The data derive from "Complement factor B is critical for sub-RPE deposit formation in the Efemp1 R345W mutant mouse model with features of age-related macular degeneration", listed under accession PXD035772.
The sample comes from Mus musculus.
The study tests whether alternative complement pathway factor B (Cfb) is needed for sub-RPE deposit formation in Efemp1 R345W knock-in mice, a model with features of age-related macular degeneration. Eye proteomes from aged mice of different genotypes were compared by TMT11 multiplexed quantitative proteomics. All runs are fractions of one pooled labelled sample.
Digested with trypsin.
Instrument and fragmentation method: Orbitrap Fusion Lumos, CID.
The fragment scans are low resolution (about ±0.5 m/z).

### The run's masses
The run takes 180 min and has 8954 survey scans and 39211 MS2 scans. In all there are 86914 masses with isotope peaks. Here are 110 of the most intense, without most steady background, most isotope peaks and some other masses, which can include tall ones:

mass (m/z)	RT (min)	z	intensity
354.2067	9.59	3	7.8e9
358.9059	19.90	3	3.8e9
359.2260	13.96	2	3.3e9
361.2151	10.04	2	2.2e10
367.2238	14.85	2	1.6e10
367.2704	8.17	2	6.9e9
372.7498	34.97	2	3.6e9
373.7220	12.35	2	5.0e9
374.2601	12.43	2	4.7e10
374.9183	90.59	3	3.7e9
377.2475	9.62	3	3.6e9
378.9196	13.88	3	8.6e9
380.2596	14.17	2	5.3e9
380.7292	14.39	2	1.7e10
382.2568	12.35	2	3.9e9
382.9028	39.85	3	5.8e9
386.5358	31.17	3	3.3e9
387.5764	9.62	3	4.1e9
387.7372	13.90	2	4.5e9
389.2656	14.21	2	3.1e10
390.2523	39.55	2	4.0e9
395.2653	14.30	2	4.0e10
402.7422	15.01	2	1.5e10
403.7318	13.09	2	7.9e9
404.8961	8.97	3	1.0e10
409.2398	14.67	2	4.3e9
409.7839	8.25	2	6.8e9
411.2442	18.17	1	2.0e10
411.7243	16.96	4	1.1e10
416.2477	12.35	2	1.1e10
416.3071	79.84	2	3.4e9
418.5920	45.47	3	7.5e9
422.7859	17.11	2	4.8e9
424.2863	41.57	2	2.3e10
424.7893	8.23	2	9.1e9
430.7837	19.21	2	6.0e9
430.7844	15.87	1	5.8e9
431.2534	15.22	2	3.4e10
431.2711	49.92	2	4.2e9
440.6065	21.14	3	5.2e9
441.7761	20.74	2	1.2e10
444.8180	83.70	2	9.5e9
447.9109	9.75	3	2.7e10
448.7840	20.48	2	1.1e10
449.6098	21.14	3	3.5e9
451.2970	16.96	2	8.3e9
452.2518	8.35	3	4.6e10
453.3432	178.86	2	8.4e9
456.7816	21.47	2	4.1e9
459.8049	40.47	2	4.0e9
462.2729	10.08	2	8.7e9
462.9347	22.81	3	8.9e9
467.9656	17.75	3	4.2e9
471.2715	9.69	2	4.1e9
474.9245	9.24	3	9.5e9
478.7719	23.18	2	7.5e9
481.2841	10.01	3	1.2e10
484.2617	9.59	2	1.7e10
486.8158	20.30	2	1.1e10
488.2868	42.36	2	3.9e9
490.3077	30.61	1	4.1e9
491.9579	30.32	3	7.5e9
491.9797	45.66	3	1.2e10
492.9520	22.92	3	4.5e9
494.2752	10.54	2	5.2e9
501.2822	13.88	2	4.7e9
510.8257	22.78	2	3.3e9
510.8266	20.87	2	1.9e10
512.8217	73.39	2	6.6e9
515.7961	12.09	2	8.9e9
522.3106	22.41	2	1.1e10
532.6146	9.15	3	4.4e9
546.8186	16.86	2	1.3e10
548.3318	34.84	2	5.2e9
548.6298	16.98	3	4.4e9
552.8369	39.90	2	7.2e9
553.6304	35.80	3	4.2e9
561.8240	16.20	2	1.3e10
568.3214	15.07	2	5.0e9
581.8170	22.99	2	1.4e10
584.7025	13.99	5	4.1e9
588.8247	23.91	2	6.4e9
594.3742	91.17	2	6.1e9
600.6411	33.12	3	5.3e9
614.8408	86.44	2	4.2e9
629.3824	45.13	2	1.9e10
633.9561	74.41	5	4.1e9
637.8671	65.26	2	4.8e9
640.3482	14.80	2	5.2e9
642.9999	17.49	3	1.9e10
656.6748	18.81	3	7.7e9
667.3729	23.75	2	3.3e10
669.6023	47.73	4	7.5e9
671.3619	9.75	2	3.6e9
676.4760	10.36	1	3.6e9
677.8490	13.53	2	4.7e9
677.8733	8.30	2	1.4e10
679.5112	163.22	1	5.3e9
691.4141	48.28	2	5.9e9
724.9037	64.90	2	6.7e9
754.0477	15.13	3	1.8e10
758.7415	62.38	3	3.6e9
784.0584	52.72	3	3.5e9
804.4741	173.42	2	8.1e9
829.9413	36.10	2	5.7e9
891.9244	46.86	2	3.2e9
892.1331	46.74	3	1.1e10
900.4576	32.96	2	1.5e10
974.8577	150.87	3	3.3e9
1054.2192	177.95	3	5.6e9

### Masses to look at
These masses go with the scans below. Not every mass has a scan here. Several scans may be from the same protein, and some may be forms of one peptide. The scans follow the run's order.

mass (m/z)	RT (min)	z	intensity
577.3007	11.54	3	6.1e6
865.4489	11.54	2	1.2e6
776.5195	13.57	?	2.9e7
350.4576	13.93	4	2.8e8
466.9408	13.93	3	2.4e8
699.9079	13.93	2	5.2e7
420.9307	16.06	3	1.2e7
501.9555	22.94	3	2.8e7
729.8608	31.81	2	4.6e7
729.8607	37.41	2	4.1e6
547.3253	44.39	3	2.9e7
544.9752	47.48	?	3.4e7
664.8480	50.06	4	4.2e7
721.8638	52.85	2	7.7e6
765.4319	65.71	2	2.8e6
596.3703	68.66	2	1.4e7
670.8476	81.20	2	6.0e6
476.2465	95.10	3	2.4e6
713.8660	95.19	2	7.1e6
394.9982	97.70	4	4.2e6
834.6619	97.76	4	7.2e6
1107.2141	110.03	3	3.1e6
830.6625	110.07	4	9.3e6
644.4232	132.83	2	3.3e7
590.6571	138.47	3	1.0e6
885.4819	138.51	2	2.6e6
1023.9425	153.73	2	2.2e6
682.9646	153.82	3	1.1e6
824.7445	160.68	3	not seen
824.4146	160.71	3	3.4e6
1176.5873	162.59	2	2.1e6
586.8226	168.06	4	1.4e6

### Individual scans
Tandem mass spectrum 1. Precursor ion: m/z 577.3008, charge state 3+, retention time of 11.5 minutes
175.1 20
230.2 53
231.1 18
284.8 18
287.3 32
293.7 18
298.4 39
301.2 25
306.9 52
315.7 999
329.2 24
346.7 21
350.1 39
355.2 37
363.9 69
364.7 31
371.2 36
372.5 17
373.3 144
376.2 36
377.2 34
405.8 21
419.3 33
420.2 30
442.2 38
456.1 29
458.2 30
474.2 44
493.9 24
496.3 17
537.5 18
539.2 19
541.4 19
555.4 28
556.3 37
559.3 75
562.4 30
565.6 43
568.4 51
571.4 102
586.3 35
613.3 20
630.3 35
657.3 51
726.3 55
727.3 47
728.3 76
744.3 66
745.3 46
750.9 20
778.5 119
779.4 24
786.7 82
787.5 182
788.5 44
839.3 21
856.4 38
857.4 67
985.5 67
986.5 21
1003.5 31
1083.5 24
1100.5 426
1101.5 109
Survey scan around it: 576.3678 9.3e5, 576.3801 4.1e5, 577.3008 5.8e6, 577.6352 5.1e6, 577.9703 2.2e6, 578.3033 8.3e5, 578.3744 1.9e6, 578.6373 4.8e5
Ions assigned: y1 = 175.1 | y6^2 = 315.7 | y3-NH3 = 371.2 | y7^2 = 373.3 | y4-NH3 = 442.2 | b3 = 458.2 | p-H2O^3 = 571.4 | b4 = 586.3 | y6 = 630.3 | b5 = 657.3 | b6-H2O = 726.3 | y7-NH3 = 728.3 | b6 = 744.3 | b14^2 = 778.5 | y8-NH3 = 856.4 | b7 = 857.4 | b8 = 985.5 | b9-NH3 = 1083.5 | b9 = 1100.5 | b9 isotope = 1101.5
Suggested sequence: [TMT6plex]-GGNQASLQN[Deamidated]GNAGRR - 0.99

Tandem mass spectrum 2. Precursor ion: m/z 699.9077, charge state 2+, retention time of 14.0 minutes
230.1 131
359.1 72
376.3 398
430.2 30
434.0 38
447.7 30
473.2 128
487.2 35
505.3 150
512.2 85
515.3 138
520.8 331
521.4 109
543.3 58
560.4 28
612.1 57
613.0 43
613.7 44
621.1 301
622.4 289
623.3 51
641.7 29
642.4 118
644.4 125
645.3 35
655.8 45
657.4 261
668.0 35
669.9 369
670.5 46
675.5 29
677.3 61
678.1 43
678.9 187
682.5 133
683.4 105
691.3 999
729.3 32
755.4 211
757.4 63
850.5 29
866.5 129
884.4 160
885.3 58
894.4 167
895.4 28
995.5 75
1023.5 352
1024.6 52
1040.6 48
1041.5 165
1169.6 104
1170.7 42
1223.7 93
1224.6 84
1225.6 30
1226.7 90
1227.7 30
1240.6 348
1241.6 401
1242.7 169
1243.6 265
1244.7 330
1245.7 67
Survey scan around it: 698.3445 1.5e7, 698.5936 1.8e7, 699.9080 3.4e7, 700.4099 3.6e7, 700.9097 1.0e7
Ions assigned: b1 = 359.1 | y1 = 376.3 | y2 = 505.3 | b2 = 515.3 | y6^2 = 520.8 | y3 = 642.4 | b3 = 644.4 | b3 isotope = 645.3 | p-H2O^2 = 691.3 | a4 = 729.3 | y4 = 755.4 | b4 = 757.4 | y5-H2O or a5 = 866.5 | y5 = 884.4 | y5 isotope = 885.3 | b5 = 894.4 | b5 isotope = 895.4 | a6 = 995.5 | b6 = 1023.5 | b6 isotope = 1024.6 | y6 = 1040.6
Suggested sequence: [TMT6plex]-ERELHEK[TMT6plex] - 0.98

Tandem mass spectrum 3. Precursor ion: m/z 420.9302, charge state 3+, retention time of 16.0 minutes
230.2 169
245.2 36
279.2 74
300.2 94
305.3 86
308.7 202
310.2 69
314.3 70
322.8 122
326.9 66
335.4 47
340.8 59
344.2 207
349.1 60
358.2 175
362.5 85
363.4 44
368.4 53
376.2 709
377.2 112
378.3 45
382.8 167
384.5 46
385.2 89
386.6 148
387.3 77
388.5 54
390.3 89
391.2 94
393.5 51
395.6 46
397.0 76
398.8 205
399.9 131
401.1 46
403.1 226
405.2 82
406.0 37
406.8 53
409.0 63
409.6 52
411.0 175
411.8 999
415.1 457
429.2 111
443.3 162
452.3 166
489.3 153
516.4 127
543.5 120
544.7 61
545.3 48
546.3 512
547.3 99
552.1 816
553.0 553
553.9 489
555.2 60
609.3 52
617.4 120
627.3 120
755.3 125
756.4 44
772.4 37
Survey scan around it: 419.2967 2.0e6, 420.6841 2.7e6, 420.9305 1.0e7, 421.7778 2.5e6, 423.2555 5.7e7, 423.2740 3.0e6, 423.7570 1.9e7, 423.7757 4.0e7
Ions assigned: y2^2 = 245.2 | b4^2 = 322.8 | y1 = 376.2 | y1 isotope = 377.2 | b6^2 = 386.6 | p-H2O^3 = 415.1 | b2 or b7^2 = 443.3 | y2 = 489.3 | y3 = 546.3 | y3 isotope = 547.3 | y4 = 617.4 | b6 = 772.4
Suggested sequence: [TMT6plex]-RGNSAGIK[TMT6plex] - 0.99

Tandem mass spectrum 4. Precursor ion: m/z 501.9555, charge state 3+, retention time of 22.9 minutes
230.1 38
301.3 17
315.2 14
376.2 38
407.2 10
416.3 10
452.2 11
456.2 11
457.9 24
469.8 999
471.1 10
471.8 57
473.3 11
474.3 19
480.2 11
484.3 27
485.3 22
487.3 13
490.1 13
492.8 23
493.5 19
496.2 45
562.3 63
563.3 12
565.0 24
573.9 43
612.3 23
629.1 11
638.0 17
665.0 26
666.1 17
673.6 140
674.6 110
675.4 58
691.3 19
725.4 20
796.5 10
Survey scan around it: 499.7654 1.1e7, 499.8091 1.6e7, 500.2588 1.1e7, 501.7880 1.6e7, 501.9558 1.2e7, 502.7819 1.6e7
Ions assigned: y1 = 376.2 | b6^2 = 471.8 | p-H2O^3 = 496.2 | y3 = 562.3 | y3 isotope = 563.3 | b8^2 = 565.0 | b3-NH3 = 612.3 | b4-NH3 = 725.4
Suggested sequence: [TMT6plex]-NRELAEGEK[TMT6plex] - 0.98

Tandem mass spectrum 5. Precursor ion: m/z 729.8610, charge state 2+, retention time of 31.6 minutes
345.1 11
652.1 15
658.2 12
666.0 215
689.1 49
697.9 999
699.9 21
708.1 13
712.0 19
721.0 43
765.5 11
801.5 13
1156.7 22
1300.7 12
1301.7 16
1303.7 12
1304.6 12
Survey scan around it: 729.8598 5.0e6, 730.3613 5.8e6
Ions assigned: p-H2O^2 = 721.0
Suggested sequence: [TMT6plex]-DAMM[Oxidation]AM[Oxidation]NGK[TMT6plex] - 0.50 / [TMT6plex]-DAM[Oxidation]MAM[Oxidation]NGK[TMT6plex] - 0.40
The site of the modification is ambiguous.

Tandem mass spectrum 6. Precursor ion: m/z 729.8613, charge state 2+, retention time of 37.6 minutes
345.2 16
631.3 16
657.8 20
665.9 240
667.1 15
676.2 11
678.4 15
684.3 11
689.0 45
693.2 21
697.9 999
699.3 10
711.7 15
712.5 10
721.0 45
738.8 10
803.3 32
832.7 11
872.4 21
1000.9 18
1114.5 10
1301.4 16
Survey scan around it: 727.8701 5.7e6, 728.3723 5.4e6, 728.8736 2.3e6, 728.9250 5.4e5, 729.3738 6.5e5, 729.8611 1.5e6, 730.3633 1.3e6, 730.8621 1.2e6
Ions assigned: b1 = 345.2 | b4-NH3 = 693.2 | p-H2O^2 = 721.0
Suggested sequence: [TMT6plex]-DAM[Oxidation]M[Oxidation]AMNGK[TMT6plex] - 0.70 / [TMT6plex]-DAMM[Oxidation]AM[Oxidation]NGK[TMT6plex] - 0.10 / [TMT6plex]-DAM[Oxidation]MAM[Oxidation]NGK[TMT6plex] - 0.10
The site of the modification is ambiguous.

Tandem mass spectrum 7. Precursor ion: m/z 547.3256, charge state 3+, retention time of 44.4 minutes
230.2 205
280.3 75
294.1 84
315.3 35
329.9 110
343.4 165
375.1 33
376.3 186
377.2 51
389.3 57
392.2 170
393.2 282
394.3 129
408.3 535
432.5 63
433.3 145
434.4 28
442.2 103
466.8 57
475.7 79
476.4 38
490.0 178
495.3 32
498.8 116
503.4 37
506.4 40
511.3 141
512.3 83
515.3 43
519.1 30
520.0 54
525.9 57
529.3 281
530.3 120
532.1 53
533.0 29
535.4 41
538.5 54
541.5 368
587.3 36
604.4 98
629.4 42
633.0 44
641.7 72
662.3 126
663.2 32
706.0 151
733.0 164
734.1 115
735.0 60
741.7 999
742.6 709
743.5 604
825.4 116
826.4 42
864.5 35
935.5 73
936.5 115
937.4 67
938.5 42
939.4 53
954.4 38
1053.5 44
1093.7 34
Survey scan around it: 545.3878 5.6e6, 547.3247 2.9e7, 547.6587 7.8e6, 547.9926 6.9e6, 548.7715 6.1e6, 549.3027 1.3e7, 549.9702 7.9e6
Ions assigned: b1^2 = 294.1 | y1 = 376.3 | y1 isotope = 377.2 | b3^2 = 408.3 | y2 = 433.3 | y2 isotope = 434.4 | b4^2 = 490.0 | y3-H2O = 529.3 | y3-H2O isotope = 530.3 | p-H2O^3 = 541.5 | b1 = 587.3 | b6^2 = 604.4 | b7^2 = 633.0 | y4 = 662.3 | y4 isotope = 663.2 | y5 = 825.4 | y5 isotope = 826.4 | y6-H2O = 936.5 | y6-H2O isotope = 937.4 | y6 = 954.4 | y7 = 1053.5 | b5 = 1093.7
Suggested sequence: [TMT6plex]-K[TMT6plex]VEYDNGK[TMT6plex] - 0.99

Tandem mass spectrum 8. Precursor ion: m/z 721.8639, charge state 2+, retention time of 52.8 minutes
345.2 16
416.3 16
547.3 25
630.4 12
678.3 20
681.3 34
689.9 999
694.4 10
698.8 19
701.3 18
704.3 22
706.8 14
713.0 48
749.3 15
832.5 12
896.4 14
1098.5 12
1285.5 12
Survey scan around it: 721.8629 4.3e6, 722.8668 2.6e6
Ions assigned: b1 = 345.2 | b4 = 678.3 | p-H2O^2 = 713.0 | b5 = 749.3
Suggested sequence: [TMT6plex]-DAMMAM[Oxidation]NGK[TMT6plex] - 0.50 / [TMT6plex]-DAM[Oxidation]MAMNGK[TMT6plex] - 0.20 / [TMT6plex]-DAMM[Oxidation]AMNGK[TMT6plex] - 0.15
The site of the modification is ambiguous.

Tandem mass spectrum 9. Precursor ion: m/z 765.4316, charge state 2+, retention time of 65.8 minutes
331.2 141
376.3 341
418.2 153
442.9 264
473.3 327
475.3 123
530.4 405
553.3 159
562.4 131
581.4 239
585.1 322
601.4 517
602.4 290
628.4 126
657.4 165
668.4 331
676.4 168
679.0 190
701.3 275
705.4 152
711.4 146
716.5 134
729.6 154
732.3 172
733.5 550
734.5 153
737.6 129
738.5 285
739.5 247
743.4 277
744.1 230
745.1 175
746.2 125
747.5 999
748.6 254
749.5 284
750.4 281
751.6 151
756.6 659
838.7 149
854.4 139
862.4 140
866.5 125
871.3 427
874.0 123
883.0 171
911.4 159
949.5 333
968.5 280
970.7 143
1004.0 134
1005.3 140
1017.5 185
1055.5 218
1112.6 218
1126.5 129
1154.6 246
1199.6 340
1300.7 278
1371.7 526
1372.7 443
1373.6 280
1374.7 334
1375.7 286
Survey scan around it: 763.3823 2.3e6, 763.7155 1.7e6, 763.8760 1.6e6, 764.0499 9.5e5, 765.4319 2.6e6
Ions assigned: b1 = 331.2 | y1 = 376.3 | b2 = 418.2 | y2 = 475.3 | a3 = 553.3 | y3 = 562.4 | b3 = 581.4 | b4 = 668.4 | y4 = 676.4 | b5-H2O = 749.5 | p-H2O^2 = 756.6 | b6 = 854.4 | y6 = 862.4 | y7 = 949.5 | b7 = 968.5 | b8 = 1055.5 | y8 = 1112.6 | b9 = 1154.6 | y9 = 1199.6
Suggested sequence: [TMT6plex]-TSYSVSNSVK[TMT6plex] - 0.99

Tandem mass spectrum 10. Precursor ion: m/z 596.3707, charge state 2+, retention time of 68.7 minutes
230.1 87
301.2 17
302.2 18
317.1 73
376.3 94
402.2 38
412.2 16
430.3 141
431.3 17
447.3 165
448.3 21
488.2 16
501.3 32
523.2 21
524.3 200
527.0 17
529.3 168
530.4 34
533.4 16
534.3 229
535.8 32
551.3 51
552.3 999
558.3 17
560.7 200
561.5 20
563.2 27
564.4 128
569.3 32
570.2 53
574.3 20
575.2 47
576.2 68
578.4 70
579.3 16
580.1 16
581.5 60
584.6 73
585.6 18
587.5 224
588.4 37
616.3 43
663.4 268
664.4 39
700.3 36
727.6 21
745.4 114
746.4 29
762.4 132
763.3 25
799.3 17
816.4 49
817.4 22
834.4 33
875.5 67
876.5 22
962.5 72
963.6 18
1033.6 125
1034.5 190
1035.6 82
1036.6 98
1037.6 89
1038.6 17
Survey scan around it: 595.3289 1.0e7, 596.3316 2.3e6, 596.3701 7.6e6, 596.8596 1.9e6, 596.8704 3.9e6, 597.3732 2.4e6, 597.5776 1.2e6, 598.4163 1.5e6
Ions assigned: b1 = 317.1 | y1 = 376.3 | a2 = 402.2 | b2-H2O = 412.2 | b2 = 430.3 | b2 isotope = 431.3 | y2 = 447.3 | y2 isotope = 448.3 | a3 = 501.3 | b3 = 529.3 | b3 isotope = 530.4 | y3 = 576.2 | p-H2O^2 = 587.5 | b4 = 616.3 | y4 = 663.4 | y4 isotope = 664.4 | b5 = 745.4 | b5 isotope = 746.4 | y5 = 762.4 | y5 isotope = 763.3 | b6 = 816.4 | b6 isotope = 817.4 | y6 = 875.5 | y6 isotope = 876.5
Suggested sequence: [TMT6plex]-SLVSEAK[TMT6plex] - 0.99

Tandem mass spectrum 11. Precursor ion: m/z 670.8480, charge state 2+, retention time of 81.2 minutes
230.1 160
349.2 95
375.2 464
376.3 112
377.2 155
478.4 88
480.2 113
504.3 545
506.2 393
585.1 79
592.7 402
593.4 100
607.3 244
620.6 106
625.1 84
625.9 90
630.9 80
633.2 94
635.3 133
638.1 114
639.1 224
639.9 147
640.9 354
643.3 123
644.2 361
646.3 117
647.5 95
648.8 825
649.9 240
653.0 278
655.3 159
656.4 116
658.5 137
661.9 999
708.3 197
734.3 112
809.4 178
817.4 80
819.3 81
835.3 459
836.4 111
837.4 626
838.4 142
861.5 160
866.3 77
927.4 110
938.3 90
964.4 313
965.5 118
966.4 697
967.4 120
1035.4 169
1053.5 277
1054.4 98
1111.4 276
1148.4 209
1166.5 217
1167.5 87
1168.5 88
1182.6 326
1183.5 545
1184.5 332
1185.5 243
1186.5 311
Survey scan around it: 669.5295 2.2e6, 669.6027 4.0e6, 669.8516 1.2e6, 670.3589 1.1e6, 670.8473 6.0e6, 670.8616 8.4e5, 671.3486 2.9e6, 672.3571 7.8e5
Ions assigned: a1 = 349.2 | y3 = 375.2 | y3 isotope = 376.3 | b1 = 377.2 | a2 = 478.4 | y4 = 504.3 | b2 = 506.2 | b3 = 607.3 | y5 = 633.2 | p-H2O^2 = 661.9 | b4 = 708.3 | y6 = 734.3 | a5 = 809.4 | y7-H2O = 817.4 | b5-H2O = 819.3 | y7 = 835.3 | y7 isotope = 836.4 | b5 = 837.4 | b5 isotope = 838.4 | y8 = 964.4 | y8 isotope = 965.5 | b6 = 966.4 | b6 isotope = 967.4 | b7-H2O = 1035.4 | b7 = 1053.5 | b7 isotope = 1054.4 | b8-H2O = 1148.4 | b8 = 1166.5 | b8 isotope = 1167.5
Suggested sequence: [TMT6plex]-FETTEESLR - 0.99

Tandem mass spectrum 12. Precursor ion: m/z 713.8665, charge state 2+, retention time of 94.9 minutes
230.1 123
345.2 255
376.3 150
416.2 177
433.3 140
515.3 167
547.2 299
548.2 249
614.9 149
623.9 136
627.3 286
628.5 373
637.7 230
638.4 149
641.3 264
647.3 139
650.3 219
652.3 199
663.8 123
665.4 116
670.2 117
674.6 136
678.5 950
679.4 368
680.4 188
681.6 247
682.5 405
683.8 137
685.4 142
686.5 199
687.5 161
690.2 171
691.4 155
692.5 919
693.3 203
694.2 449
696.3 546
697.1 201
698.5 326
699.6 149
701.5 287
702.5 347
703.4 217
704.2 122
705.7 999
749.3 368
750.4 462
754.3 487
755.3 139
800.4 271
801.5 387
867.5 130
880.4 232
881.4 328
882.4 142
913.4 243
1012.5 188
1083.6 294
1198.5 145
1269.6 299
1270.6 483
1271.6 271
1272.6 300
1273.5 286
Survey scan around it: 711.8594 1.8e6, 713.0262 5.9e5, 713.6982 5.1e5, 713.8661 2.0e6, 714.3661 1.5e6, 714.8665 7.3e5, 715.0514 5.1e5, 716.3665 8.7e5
Ions assigned: b1 = 345.2 | y1 = 376.3 | b2 = 416.2 | y2 = 433.3 | b3 or y3 = 547.2 | y4 = 678.5 | y4 isotope = 679.4 | p-NH3^2 = 705.7 | y5 = 749.3 | y6 or b6 = 880.4
Suggested sequence: [TMT6plex]-DAMMAMNGK[TMT6plex] - 0.99

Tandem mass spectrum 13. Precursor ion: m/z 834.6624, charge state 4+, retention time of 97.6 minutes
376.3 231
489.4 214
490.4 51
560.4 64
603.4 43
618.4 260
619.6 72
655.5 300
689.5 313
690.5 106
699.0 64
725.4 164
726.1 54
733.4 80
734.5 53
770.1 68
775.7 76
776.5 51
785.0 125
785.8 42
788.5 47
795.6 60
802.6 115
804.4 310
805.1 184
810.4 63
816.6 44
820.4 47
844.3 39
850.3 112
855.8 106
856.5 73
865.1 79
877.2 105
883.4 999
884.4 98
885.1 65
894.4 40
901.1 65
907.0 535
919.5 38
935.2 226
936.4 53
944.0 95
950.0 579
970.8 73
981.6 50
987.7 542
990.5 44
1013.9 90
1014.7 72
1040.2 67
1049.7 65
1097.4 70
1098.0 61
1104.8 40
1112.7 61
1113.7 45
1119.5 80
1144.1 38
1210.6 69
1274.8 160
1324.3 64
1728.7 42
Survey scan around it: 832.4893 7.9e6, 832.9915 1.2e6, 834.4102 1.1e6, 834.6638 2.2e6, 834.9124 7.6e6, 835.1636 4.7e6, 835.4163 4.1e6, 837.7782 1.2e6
Ions assigned: y1 = 376.3 | y2 = 489.4 | y2 isotope = 490.4 | b4 = 603.4 | y3 = 618.4 | y3 isotope = 619.6 | b11^2 = 655.5 | y4 = 689.5 | b13-H2O^2 = 725.4 | b14^2 = 785.0 | y5 = 788.5 | y12^2 = 804.4 | b15-H2O^2 = 855.8 | b15^2 = 865.1 | b7 = 894.4 | y14^2 = 935.2 | y15^2 = 970.8 | b8 = 981.6 | y16^2 = 1013.9 | b18^2 = 1040.2 | y17^2 = 1049.7 | b19^2 = 1097.4 | b22^2 = 1274.8 | b15 = 1728.7
Suggested sequence: [TMT6plex]-SSQASGM[Oxidation]SEQASATC[Carbamidomethyl]PPRDPEQVAELK[TMT6plex] - 0.99

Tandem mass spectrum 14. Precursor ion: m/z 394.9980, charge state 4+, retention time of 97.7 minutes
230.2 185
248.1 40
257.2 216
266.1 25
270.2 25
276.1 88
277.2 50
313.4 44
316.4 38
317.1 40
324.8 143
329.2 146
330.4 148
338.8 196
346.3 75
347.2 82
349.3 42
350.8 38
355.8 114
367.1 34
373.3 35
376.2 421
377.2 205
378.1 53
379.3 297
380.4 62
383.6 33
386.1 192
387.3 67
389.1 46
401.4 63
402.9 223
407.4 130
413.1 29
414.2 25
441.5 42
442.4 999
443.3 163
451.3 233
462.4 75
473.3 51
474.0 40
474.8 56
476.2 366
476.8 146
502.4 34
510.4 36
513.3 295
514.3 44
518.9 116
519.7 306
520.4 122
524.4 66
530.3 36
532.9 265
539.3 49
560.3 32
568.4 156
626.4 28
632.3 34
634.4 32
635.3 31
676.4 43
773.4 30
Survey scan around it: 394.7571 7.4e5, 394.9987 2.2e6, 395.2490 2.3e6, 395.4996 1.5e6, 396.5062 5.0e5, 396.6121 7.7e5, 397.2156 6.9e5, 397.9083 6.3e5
Ions assigned: y2^2 = 257.2 | b1 = 329.2 | b4^2 = 338.8 | y6^3 = 347.2 | y1 = 376.2 | b5^2 = 402.9 | b2 = 442.4 | b2 isotope = 443.3 | y5^2 = 451.3 | b6^2 = 476.2 | y2 = 513.3 | y2 isotope = 514.3 | y6^2 = 519.7 | b7^2 = 532.9 | b3 = 539.3 | y7^2 = 568.4 | y3 = 626.4 | b4 = 676.4 | y4 = 773.4
Suggested sequence: [TMT6plex]-VIPHQFIHK[TMT6plex] - 0.99

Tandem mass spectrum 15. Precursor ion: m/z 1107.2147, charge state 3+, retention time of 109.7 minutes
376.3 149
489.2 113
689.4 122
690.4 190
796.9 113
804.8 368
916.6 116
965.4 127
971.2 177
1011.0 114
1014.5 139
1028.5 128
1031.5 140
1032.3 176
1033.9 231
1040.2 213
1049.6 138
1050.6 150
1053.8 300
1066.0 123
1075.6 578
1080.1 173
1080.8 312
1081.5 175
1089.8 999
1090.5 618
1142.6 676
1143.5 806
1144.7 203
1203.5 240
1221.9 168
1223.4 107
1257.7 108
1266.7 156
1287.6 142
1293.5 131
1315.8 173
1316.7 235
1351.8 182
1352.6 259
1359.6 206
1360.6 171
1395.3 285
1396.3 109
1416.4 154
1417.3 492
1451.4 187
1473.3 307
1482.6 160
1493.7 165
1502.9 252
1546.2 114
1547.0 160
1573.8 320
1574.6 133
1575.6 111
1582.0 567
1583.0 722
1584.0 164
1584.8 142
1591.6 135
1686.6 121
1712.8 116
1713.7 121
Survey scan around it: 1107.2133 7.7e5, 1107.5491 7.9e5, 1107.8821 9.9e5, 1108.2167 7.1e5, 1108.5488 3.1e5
Relative to scan 13, this peptide measures about 16.00 Da lighter. Shared peaks include scan 13's y1, y2, y4, y12^2 and y17^2. Moved by the same mass, divided by the ion's charge: that scan's b8 to 965.4, b15 to 1712.8, b18^2 to 1032.3, b19^2 to 1089.8, b22^2 to 1266.7.
Ions assigned: y1 = 376.3 | y2 = 489.2 | y4 = 689.4 | b5 = 690.4 | y12^2 = 804.8 | y6 = 916.6 | b8 = 965.4 | y16^2 = 1014.5 | y7-NH3 = 1028.5 | b18^2 = 1032.3 | y17^2 = 1049.6 | b19^2 = 1089.8 | y8 = 1142.6 | y20^2 = 1221.9 | y9 = 1257.7 | b22^2 = 1266.7 | y21^2 = 1287.6 | b11 = 1293.5 | y22^2 = 1315.8 | b24^2 = 1351.8 | a12 = 1352.6 | y23^2 = 1359.6 | b25^2 = 1416.4 | b15 = 1712.8 | b15 isotope = 1713.7
Suggested sequence: [TMT6plex]-SSQASGMSEQASATC[Carbamidomethyl]PPRDPEQVAELK[TMT6plex] - 0.99

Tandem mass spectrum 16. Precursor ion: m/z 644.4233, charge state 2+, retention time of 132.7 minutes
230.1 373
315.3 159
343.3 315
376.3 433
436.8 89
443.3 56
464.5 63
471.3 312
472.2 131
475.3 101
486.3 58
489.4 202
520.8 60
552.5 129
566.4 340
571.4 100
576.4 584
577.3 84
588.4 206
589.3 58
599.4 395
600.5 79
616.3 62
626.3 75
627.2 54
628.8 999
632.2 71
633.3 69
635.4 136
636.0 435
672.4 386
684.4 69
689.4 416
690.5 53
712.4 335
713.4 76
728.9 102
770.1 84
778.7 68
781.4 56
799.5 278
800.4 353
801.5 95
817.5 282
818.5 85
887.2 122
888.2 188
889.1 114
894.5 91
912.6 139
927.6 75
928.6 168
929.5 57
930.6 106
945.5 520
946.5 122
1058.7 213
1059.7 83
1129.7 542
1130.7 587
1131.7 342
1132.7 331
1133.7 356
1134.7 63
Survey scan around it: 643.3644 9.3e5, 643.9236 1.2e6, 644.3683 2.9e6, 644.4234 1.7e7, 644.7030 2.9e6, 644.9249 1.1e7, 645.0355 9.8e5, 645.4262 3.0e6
Ions assigned: a1 = 315.3 | b1 = 343.3 | y1 = 376.3 | a2 = 443.3 | y6-H2O^2 = 464.5 | b2 = 471.3 | b2 isotope = 472.2 | y2 = 489.4 | a3 = 571.4 | y3 = 576.4 | y3 isotope = 577.3 | b3 = 599.4 | b3 isotope = 600.5 | p-H2O^2 = 635.4 | a4 = 684.4 | y4 = 689.4 | y4 isotope = 690.5 | b4 = 712.4 | b4 isotope = 713.4 | b5-H2O = 781.4 | b5 = 799.5 | y5 = 817.5 | y5 isotope = 818.5 | b6-H2O = 894.5 | b6 = 912.6 | y6-H2O = 927.6 | y6-NH3 = 928.6 | y6-NH3 isotope = 929.5 | y6 = 945.5 | y6 isotope = 946.5
Suggested sequence: [TMT6plex]-LQQLSLK[TMT6plex] - 0.99

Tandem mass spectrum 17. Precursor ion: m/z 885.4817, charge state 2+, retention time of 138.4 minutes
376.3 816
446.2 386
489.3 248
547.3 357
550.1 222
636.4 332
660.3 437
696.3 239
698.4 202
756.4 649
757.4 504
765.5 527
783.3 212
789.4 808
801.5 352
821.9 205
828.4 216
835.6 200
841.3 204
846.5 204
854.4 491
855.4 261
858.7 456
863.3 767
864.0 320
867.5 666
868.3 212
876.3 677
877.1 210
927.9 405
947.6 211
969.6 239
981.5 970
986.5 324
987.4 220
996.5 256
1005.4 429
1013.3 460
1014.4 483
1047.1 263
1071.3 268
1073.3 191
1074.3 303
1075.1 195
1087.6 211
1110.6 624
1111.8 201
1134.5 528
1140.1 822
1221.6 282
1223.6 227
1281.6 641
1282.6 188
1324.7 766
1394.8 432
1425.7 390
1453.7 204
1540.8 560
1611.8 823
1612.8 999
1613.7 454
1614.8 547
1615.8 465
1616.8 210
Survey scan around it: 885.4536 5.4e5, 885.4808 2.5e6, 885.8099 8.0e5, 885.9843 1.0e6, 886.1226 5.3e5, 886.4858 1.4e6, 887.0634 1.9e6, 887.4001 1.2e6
Ions assigned: y1 = 376.3 | b2 = 446.2 | y2 = 489.3 | b3 = 547.3 | y3 = 636.4 | b4 = 660.3 | y4 = 765.5 | b5 = 789.4 | p-H2O^2 = 876.3 | y6 = 981.5 | b7 = 1005.4 | y7 = 1110.6 | b8 = 1134.5 | y8 = 1223.6 | b9 = 1281.6 | b9 isotope = 1282.6 | y9 = 1324.7 | y10 = 1453.7
Suggested sequence: [TMT6plex]-SETLESEEFLK[TMT6plex] - 0.99

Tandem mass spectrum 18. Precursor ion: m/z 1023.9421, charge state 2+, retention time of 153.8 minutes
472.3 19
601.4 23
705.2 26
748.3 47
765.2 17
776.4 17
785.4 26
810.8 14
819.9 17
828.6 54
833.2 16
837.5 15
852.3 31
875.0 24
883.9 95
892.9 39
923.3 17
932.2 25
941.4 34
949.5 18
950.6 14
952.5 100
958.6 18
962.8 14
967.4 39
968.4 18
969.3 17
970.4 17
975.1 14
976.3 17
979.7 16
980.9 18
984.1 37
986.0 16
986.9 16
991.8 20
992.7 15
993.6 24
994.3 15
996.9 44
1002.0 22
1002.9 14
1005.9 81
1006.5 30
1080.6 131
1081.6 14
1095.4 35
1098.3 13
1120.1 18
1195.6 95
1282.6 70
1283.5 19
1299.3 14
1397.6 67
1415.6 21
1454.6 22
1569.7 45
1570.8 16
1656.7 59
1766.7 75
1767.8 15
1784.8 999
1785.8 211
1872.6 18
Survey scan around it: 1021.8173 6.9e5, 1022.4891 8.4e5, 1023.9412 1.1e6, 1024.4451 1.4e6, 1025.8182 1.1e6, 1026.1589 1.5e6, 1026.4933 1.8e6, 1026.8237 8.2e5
Ions assigned: b3 = 601.4 | b4 = 748.3 | y8 = 852.3 | b6 = 952.5 | y9 = 967.4 | y9 isotope = 968.4 | b7 = 1080.6 | b7 isotope = 1081.6 | y10 = 1095.4 | b8 = 1195.6 | b9 = 1282.6 | b9 isotope = 1283.5 | b10 = 1397.6 | b11 = 1454.6 | b12 = 1569.7 | b12 isotope = 1570.8 | b13 = 1656.7 | b14-H2O = 1766.7 | b14 = 1784.8 | b14 isotope = 1785.8
Suggested sequence: [TMT6plex]-LEEM[Oxidation]GFQDSDGDSQPF - 0.99

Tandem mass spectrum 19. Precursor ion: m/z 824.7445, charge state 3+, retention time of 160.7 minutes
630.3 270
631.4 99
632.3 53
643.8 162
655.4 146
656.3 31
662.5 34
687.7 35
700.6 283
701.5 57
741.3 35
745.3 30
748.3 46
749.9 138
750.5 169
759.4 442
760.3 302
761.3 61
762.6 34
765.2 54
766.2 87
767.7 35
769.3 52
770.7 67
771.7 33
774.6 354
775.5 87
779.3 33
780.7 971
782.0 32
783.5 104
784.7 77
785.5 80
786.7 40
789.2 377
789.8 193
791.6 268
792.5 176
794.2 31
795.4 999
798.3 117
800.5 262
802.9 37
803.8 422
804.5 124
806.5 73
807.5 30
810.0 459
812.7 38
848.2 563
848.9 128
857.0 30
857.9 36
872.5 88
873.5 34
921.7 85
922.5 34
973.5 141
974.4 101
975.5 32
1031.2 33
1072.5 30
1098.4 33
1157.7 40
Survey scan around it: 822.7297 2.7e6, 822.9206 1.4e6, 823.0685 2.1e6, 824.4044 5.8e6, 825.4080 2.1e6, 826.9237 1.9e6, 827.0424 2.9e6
Ions assigned: y5 = 630.3 | y5 isotope = 631.4 | b10^2 = 643.8 | b5 = 655.4 | b5 isotope = 656.3 | b11^2 = 700.6 | b12^2 = 749.9 | y6 = 759.4 | b13-H2O^2 = 791.6 | b13^2 = 800.5 | b14-H2O^2 = 848.2 | y7 = 872.5 | y7 isotope = 873.5 | b15^2 = 921.7 | y8 or y16^2 = 973.5 | y9 = 1072.5 | b9 = 1157.7
Suggested sequence: [TMT6plex]-AAGPEPEM[Oxidation]EELVTIEPVC[Carbamidomethyl]VR with an M+1 precursor - 0.75 / [TMT6plex]-AAGPEP[Oxidation]EMEELVTIEPVC[Carbamidomethyl]VR with an M+1 precursor - 0.10
The site of the modification is ambiguous.

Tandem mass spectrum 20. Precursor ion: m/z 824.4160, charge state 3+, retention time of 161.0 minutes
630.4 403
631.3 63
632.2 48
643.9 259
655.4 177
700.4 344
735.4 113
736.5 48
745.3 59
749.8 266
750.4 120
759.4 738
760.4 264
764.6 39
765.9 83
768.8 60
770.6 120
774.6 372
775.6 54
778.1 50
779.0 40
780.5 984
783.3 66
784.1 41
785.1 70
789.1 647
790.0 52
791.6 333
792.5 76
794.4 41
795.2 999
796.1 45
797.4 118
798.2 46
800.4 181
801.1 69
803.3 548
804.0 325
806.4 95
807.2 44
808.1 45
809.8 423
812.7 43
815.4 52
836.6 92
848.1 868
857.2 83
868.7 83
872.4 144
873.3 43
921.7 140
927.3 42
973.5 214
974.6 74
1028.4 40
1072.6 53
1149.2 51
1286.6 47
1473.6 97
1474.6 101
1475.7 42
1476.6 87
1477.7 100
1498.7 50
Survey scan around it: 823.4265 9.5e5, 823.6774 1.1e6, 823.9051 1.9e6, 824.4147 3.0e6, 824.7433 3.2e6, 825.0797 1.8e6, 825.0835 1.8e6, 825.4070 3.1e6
Ions assigned: y5 = 630.4 | y5 isotope = 631.3 | b10^2 = 643.9 | b5 = 655.4 | b11^2 = 700.4 | b12^2 = 749.8 | y6 = 759.4 | y6 isotope = 760.4 | b13-H2O^2 = 791.6 | b13^2 = 800.4 | b14-H2O^2 = 848.1 | b14^2 = 857.2 | y7 = 872.4 | y7 isotope = 873.3 | b15^2 = 921.7 | y8 = 973.5 | y8 isotope = 974.6 | b8 = 1028.4 | y9 = 1072.6 | b19^2 = 1149.2 | b10 = 1286.6 | b12 = 1498.7
Suggested sequence: [TMT6plex]-AAGPEPEM[Oxidation]EELVTIEPVC[Carbamidomethyl]VR - 0.90

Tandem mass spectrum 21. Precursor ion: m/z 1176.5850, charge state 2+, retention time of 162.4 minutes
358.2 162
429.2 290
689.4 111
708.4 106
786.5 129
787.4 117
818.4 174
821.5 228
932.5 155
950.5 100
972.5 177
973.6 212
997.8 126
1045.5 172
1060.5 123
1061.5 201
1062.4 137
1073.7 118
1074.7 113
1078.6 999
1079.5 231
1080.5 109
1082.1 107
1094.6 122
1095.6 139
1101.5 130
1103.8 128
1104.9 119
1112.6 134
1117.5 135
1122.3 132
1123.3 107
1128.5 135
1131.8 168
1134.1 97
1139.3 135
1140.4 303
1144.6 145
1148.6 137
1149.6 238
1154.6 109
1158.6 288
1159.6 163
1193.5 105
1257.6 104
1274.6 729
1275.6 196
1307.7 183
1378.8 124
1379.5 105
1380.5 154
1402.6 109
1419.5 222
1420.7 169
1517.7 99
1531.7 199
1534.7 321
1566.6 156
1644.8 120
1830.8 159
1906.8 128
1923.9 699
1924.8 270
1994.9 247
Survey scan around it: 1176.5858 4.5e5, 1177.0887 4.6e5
Ions assigned: b1 = 358.2 | b2 = 429.2 | b4 = 689.4 | y6 = 708.4 | b5 = 818.4 | y7 = 821.5 | b6 = 932.5 | y8 = 950.5 | b7 = 1045.5 | y9-H2O = 1060.5 | y9-NH3 = 1061.5 | y9-NH3 isotope = 1062.4 | y9 = 1078.6 | y9 isotope = 1079.5 | b8 = 1159.6 | y10 = 1193.5 | b9-NH3 = 1257.6 | b9 = 1274.6 | b9 isotope = 1275.6 | y11 = 1307.7 | b10 = 1402.6 | y12 = 1420.7 | y13-NH3 = 1517.7 | b11 = 1531.7 | y13 = 1534.7 | b12 = 1644.8 | b14 = 1830.8 | y16-NH3 = 1906.8 | y16 = 1923.9 | y16 isotope = 1924.8 | y17 = 1994.9
Suggested sequence: [TMT6plex]-QAPYENLNDQELGEYLAR - 0.99

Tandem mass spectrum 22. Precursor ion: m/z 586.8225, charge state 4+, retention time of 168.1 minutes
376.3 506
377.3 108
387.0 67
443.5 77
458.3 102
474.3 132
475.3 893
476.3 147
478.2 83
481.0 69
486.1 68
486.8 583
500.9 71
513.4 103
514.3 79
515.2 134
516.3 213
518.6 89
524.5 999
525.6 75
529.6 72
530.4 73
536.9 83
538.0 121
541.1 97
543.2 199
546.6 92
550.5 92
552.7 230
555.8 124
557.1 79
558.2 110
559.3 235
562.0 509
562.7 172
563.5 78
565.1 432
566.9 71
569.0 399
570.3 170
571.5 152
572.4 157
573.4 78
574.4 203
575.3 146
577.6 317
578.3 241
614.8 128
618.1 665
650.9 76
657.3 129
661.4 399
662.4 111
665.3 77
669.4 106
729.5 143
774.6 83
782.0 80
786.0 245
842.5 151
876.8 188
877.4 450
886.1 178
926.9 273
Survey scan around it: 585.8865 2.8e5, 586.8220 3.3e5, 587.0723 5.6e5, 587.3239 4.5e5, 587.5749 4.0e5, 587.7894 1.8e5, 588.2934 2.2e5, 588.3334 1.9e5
Ions assigned: y1 = 376.3 | y1 isotope = 377.3 | y2-NH3 or b6^2 = 458.3 | y2 = 475.3 | y2 isotope = 476.3 | b10^3 = 486.8 | b11^3 = 524.5 | b12^3 = 562.0 | y3 = 574.4 | y8^2 = 577.6 | y9^2 = 650.9 | y4 = 661.4 | y4 isotope = 662.4 | b9^2 = 665.3 | b10^2 = 729.5 | y5 = 774.6 | b11^2 = 786.0 | b12^2 = 842.5 | b13^2 = 886.1
Suggested sequence: [TMT6plex]-GHFQN[Deamidated]TEFHELISVVK[TMT6plex] - 0.70 / [TMT6plex]-GHFQ[Deamidated]NTEFHELISVVK[TMT6plex] - 0.20
The site of the modification is ambiguous.

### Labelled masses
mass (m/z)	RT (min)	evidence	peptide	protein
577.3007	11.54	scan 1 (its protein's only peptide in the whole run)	[TMT6plex]-GGNQASLQN[Deamidated]GNAGRR	Sod3 (rests on one peptide)
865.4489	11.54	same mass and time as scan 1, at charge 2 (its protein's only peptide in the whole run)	[TMT6plex]-GGNQASLQN[Deamidated]GNAGRR	Sod3 (rests on one peptide)
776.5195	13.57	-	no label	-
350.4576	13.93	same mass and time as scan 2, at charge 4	[TMT6plex]-ERELHEK[TMT6plex]	Septin8
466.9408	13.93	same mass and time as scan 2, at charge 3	[TMT6plex]-ERELHEK[TMT6plex]	Septin8
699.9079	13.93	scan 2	[TMT6plex]-ERELHEK[TMT6plex]	Septin8
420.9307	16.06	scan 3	[TMT6plex]-RGNSAGIK[TMT6plex]	Pdzd8
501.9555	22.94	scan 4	[TMT6plex]-NRELAEGEK[TMT6plex]	Lad1
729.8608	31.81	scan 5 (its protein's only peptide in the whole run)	[TMT6plex]-DAMM[Oxidation]AM[Oxidation]NGK[TMT6plex] (site uncertain)	Cirbp (rests on one peptide)
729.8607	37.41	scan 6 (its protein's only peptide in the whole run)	[TMT6plex]-DAM[Oxidation]M[Oxidation]AMNGK[TMT6plex] (site uncertain)	Cirbp (rests on one peptide)
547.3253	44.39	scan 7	[TMT6plex]-K[TMT6plex]VEYDNGK[TMT6plex]	Cd109
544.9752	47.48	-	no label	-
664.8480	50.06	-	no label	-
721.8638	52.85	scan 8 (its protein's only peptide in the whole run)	[TMT6plex]-DAMMAM[Oxidation]NGK[TMT6plex] (site uncertain)	Cirbp (rests on one peptide)
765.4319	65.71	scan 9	[TMT6plex]-TSYSVSNSVK[TMT6plex]	Ctsb
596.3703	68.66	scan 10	[TMT6plex]-SLVSEAK[TMT6plex]	Lad1
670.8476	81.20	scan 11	[TMT6plex]-FETTEESLR	Hnrnpa2b1
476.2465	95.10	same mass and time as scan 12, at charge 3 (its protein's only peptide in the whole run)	[TMT6plex]-DAMMAMNGK[TMT6plex]	Cirbp (rests on one peptide)
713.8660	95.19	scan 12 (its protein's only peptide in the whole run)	[TMT6plex]-DAMMAMNGK[TMT6plex]	Cirbp (rests on one peptide)
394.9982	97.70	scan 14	[TMT6plex]-VIPHQFIHK[TMT6plex]	Gpd1l
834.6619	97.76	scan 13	[TMT6plex]-SSQASGM[Oxidation]SEQASATC[Carbamidomethyl]PPRDPEQVAELK[TMT6plex]	Uso1
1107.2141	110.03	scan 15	[TMT6plex]-SSQASGMSEQASATC[Carbamidomethyl]PPRDPEQVAELK[TMT6plex]	Uso1
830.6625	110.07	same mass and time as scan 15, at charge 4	[TMT6plex]-SSQASGMSEQASATC[Carbamidomethyl]PPRDPEQVAELK[TMT6plex]	Uso1
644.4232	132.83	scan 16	[TMT6plex]-LQQLSLK[TMT6plex]	Emilin1
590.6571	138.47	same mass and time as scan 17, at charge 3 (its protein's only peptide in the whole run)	[TMT6plex]-SETLESEEFLK[TMT6plex]	Acp3 (rests on one peptide)
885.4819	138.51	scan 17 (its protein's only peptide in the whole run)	[TMT6plex]-SETLESEEFLK[TMT6plex]	Acp3 (rests on one peptide)
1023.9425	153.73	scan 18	[TMT6plex]-LEEM[Oxidation]GFQDSDGDSQPF	Septin8
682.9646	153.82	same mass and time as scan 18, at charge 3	[TMT6plex]-LEEM[Oxidation]GFQDSDGDSQPF	Septin8
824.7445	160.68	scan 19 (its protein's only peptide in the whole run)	[TMT6plex]-AAGPEPEM[Oxidation]EELVTIEPVC[Carbamidomethyl]VR with an M+1 precursor (site uncertain)	Ddhd1 (rests on one peptide)
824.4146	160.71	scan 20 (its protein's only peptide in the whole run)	[TMT6plex]-AAGPEPEM[Oxidation]EELVTIEPVC[Carbamidomethyl]VR	Ddhd1 (rests on one peptide)
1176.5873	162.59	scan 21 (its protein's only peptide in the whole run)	[TMT6plex]-QAPYENLNDQELGEYLAR	Scg2 (rests on one peptide)
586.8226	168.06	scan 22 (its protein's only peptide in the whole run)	[TMT6plex]-GHFQN[Deamidated]TEFHELISVVK[TMT6plex] (site uncertain)	Rbbp9 (rests on one peptide)

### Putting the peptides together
- Scans 2 and 18: 2 peptides of Septin-8 (Septin8, Q8CHH9). These scans cover residues 305-320 and 363-369 of its 429 residues.
- Scans 4 and 10: 2 peptides of Ladinin-1 (Lad1, P57016). These scans cover residues 161-169 and 288-294 of its 528 residues.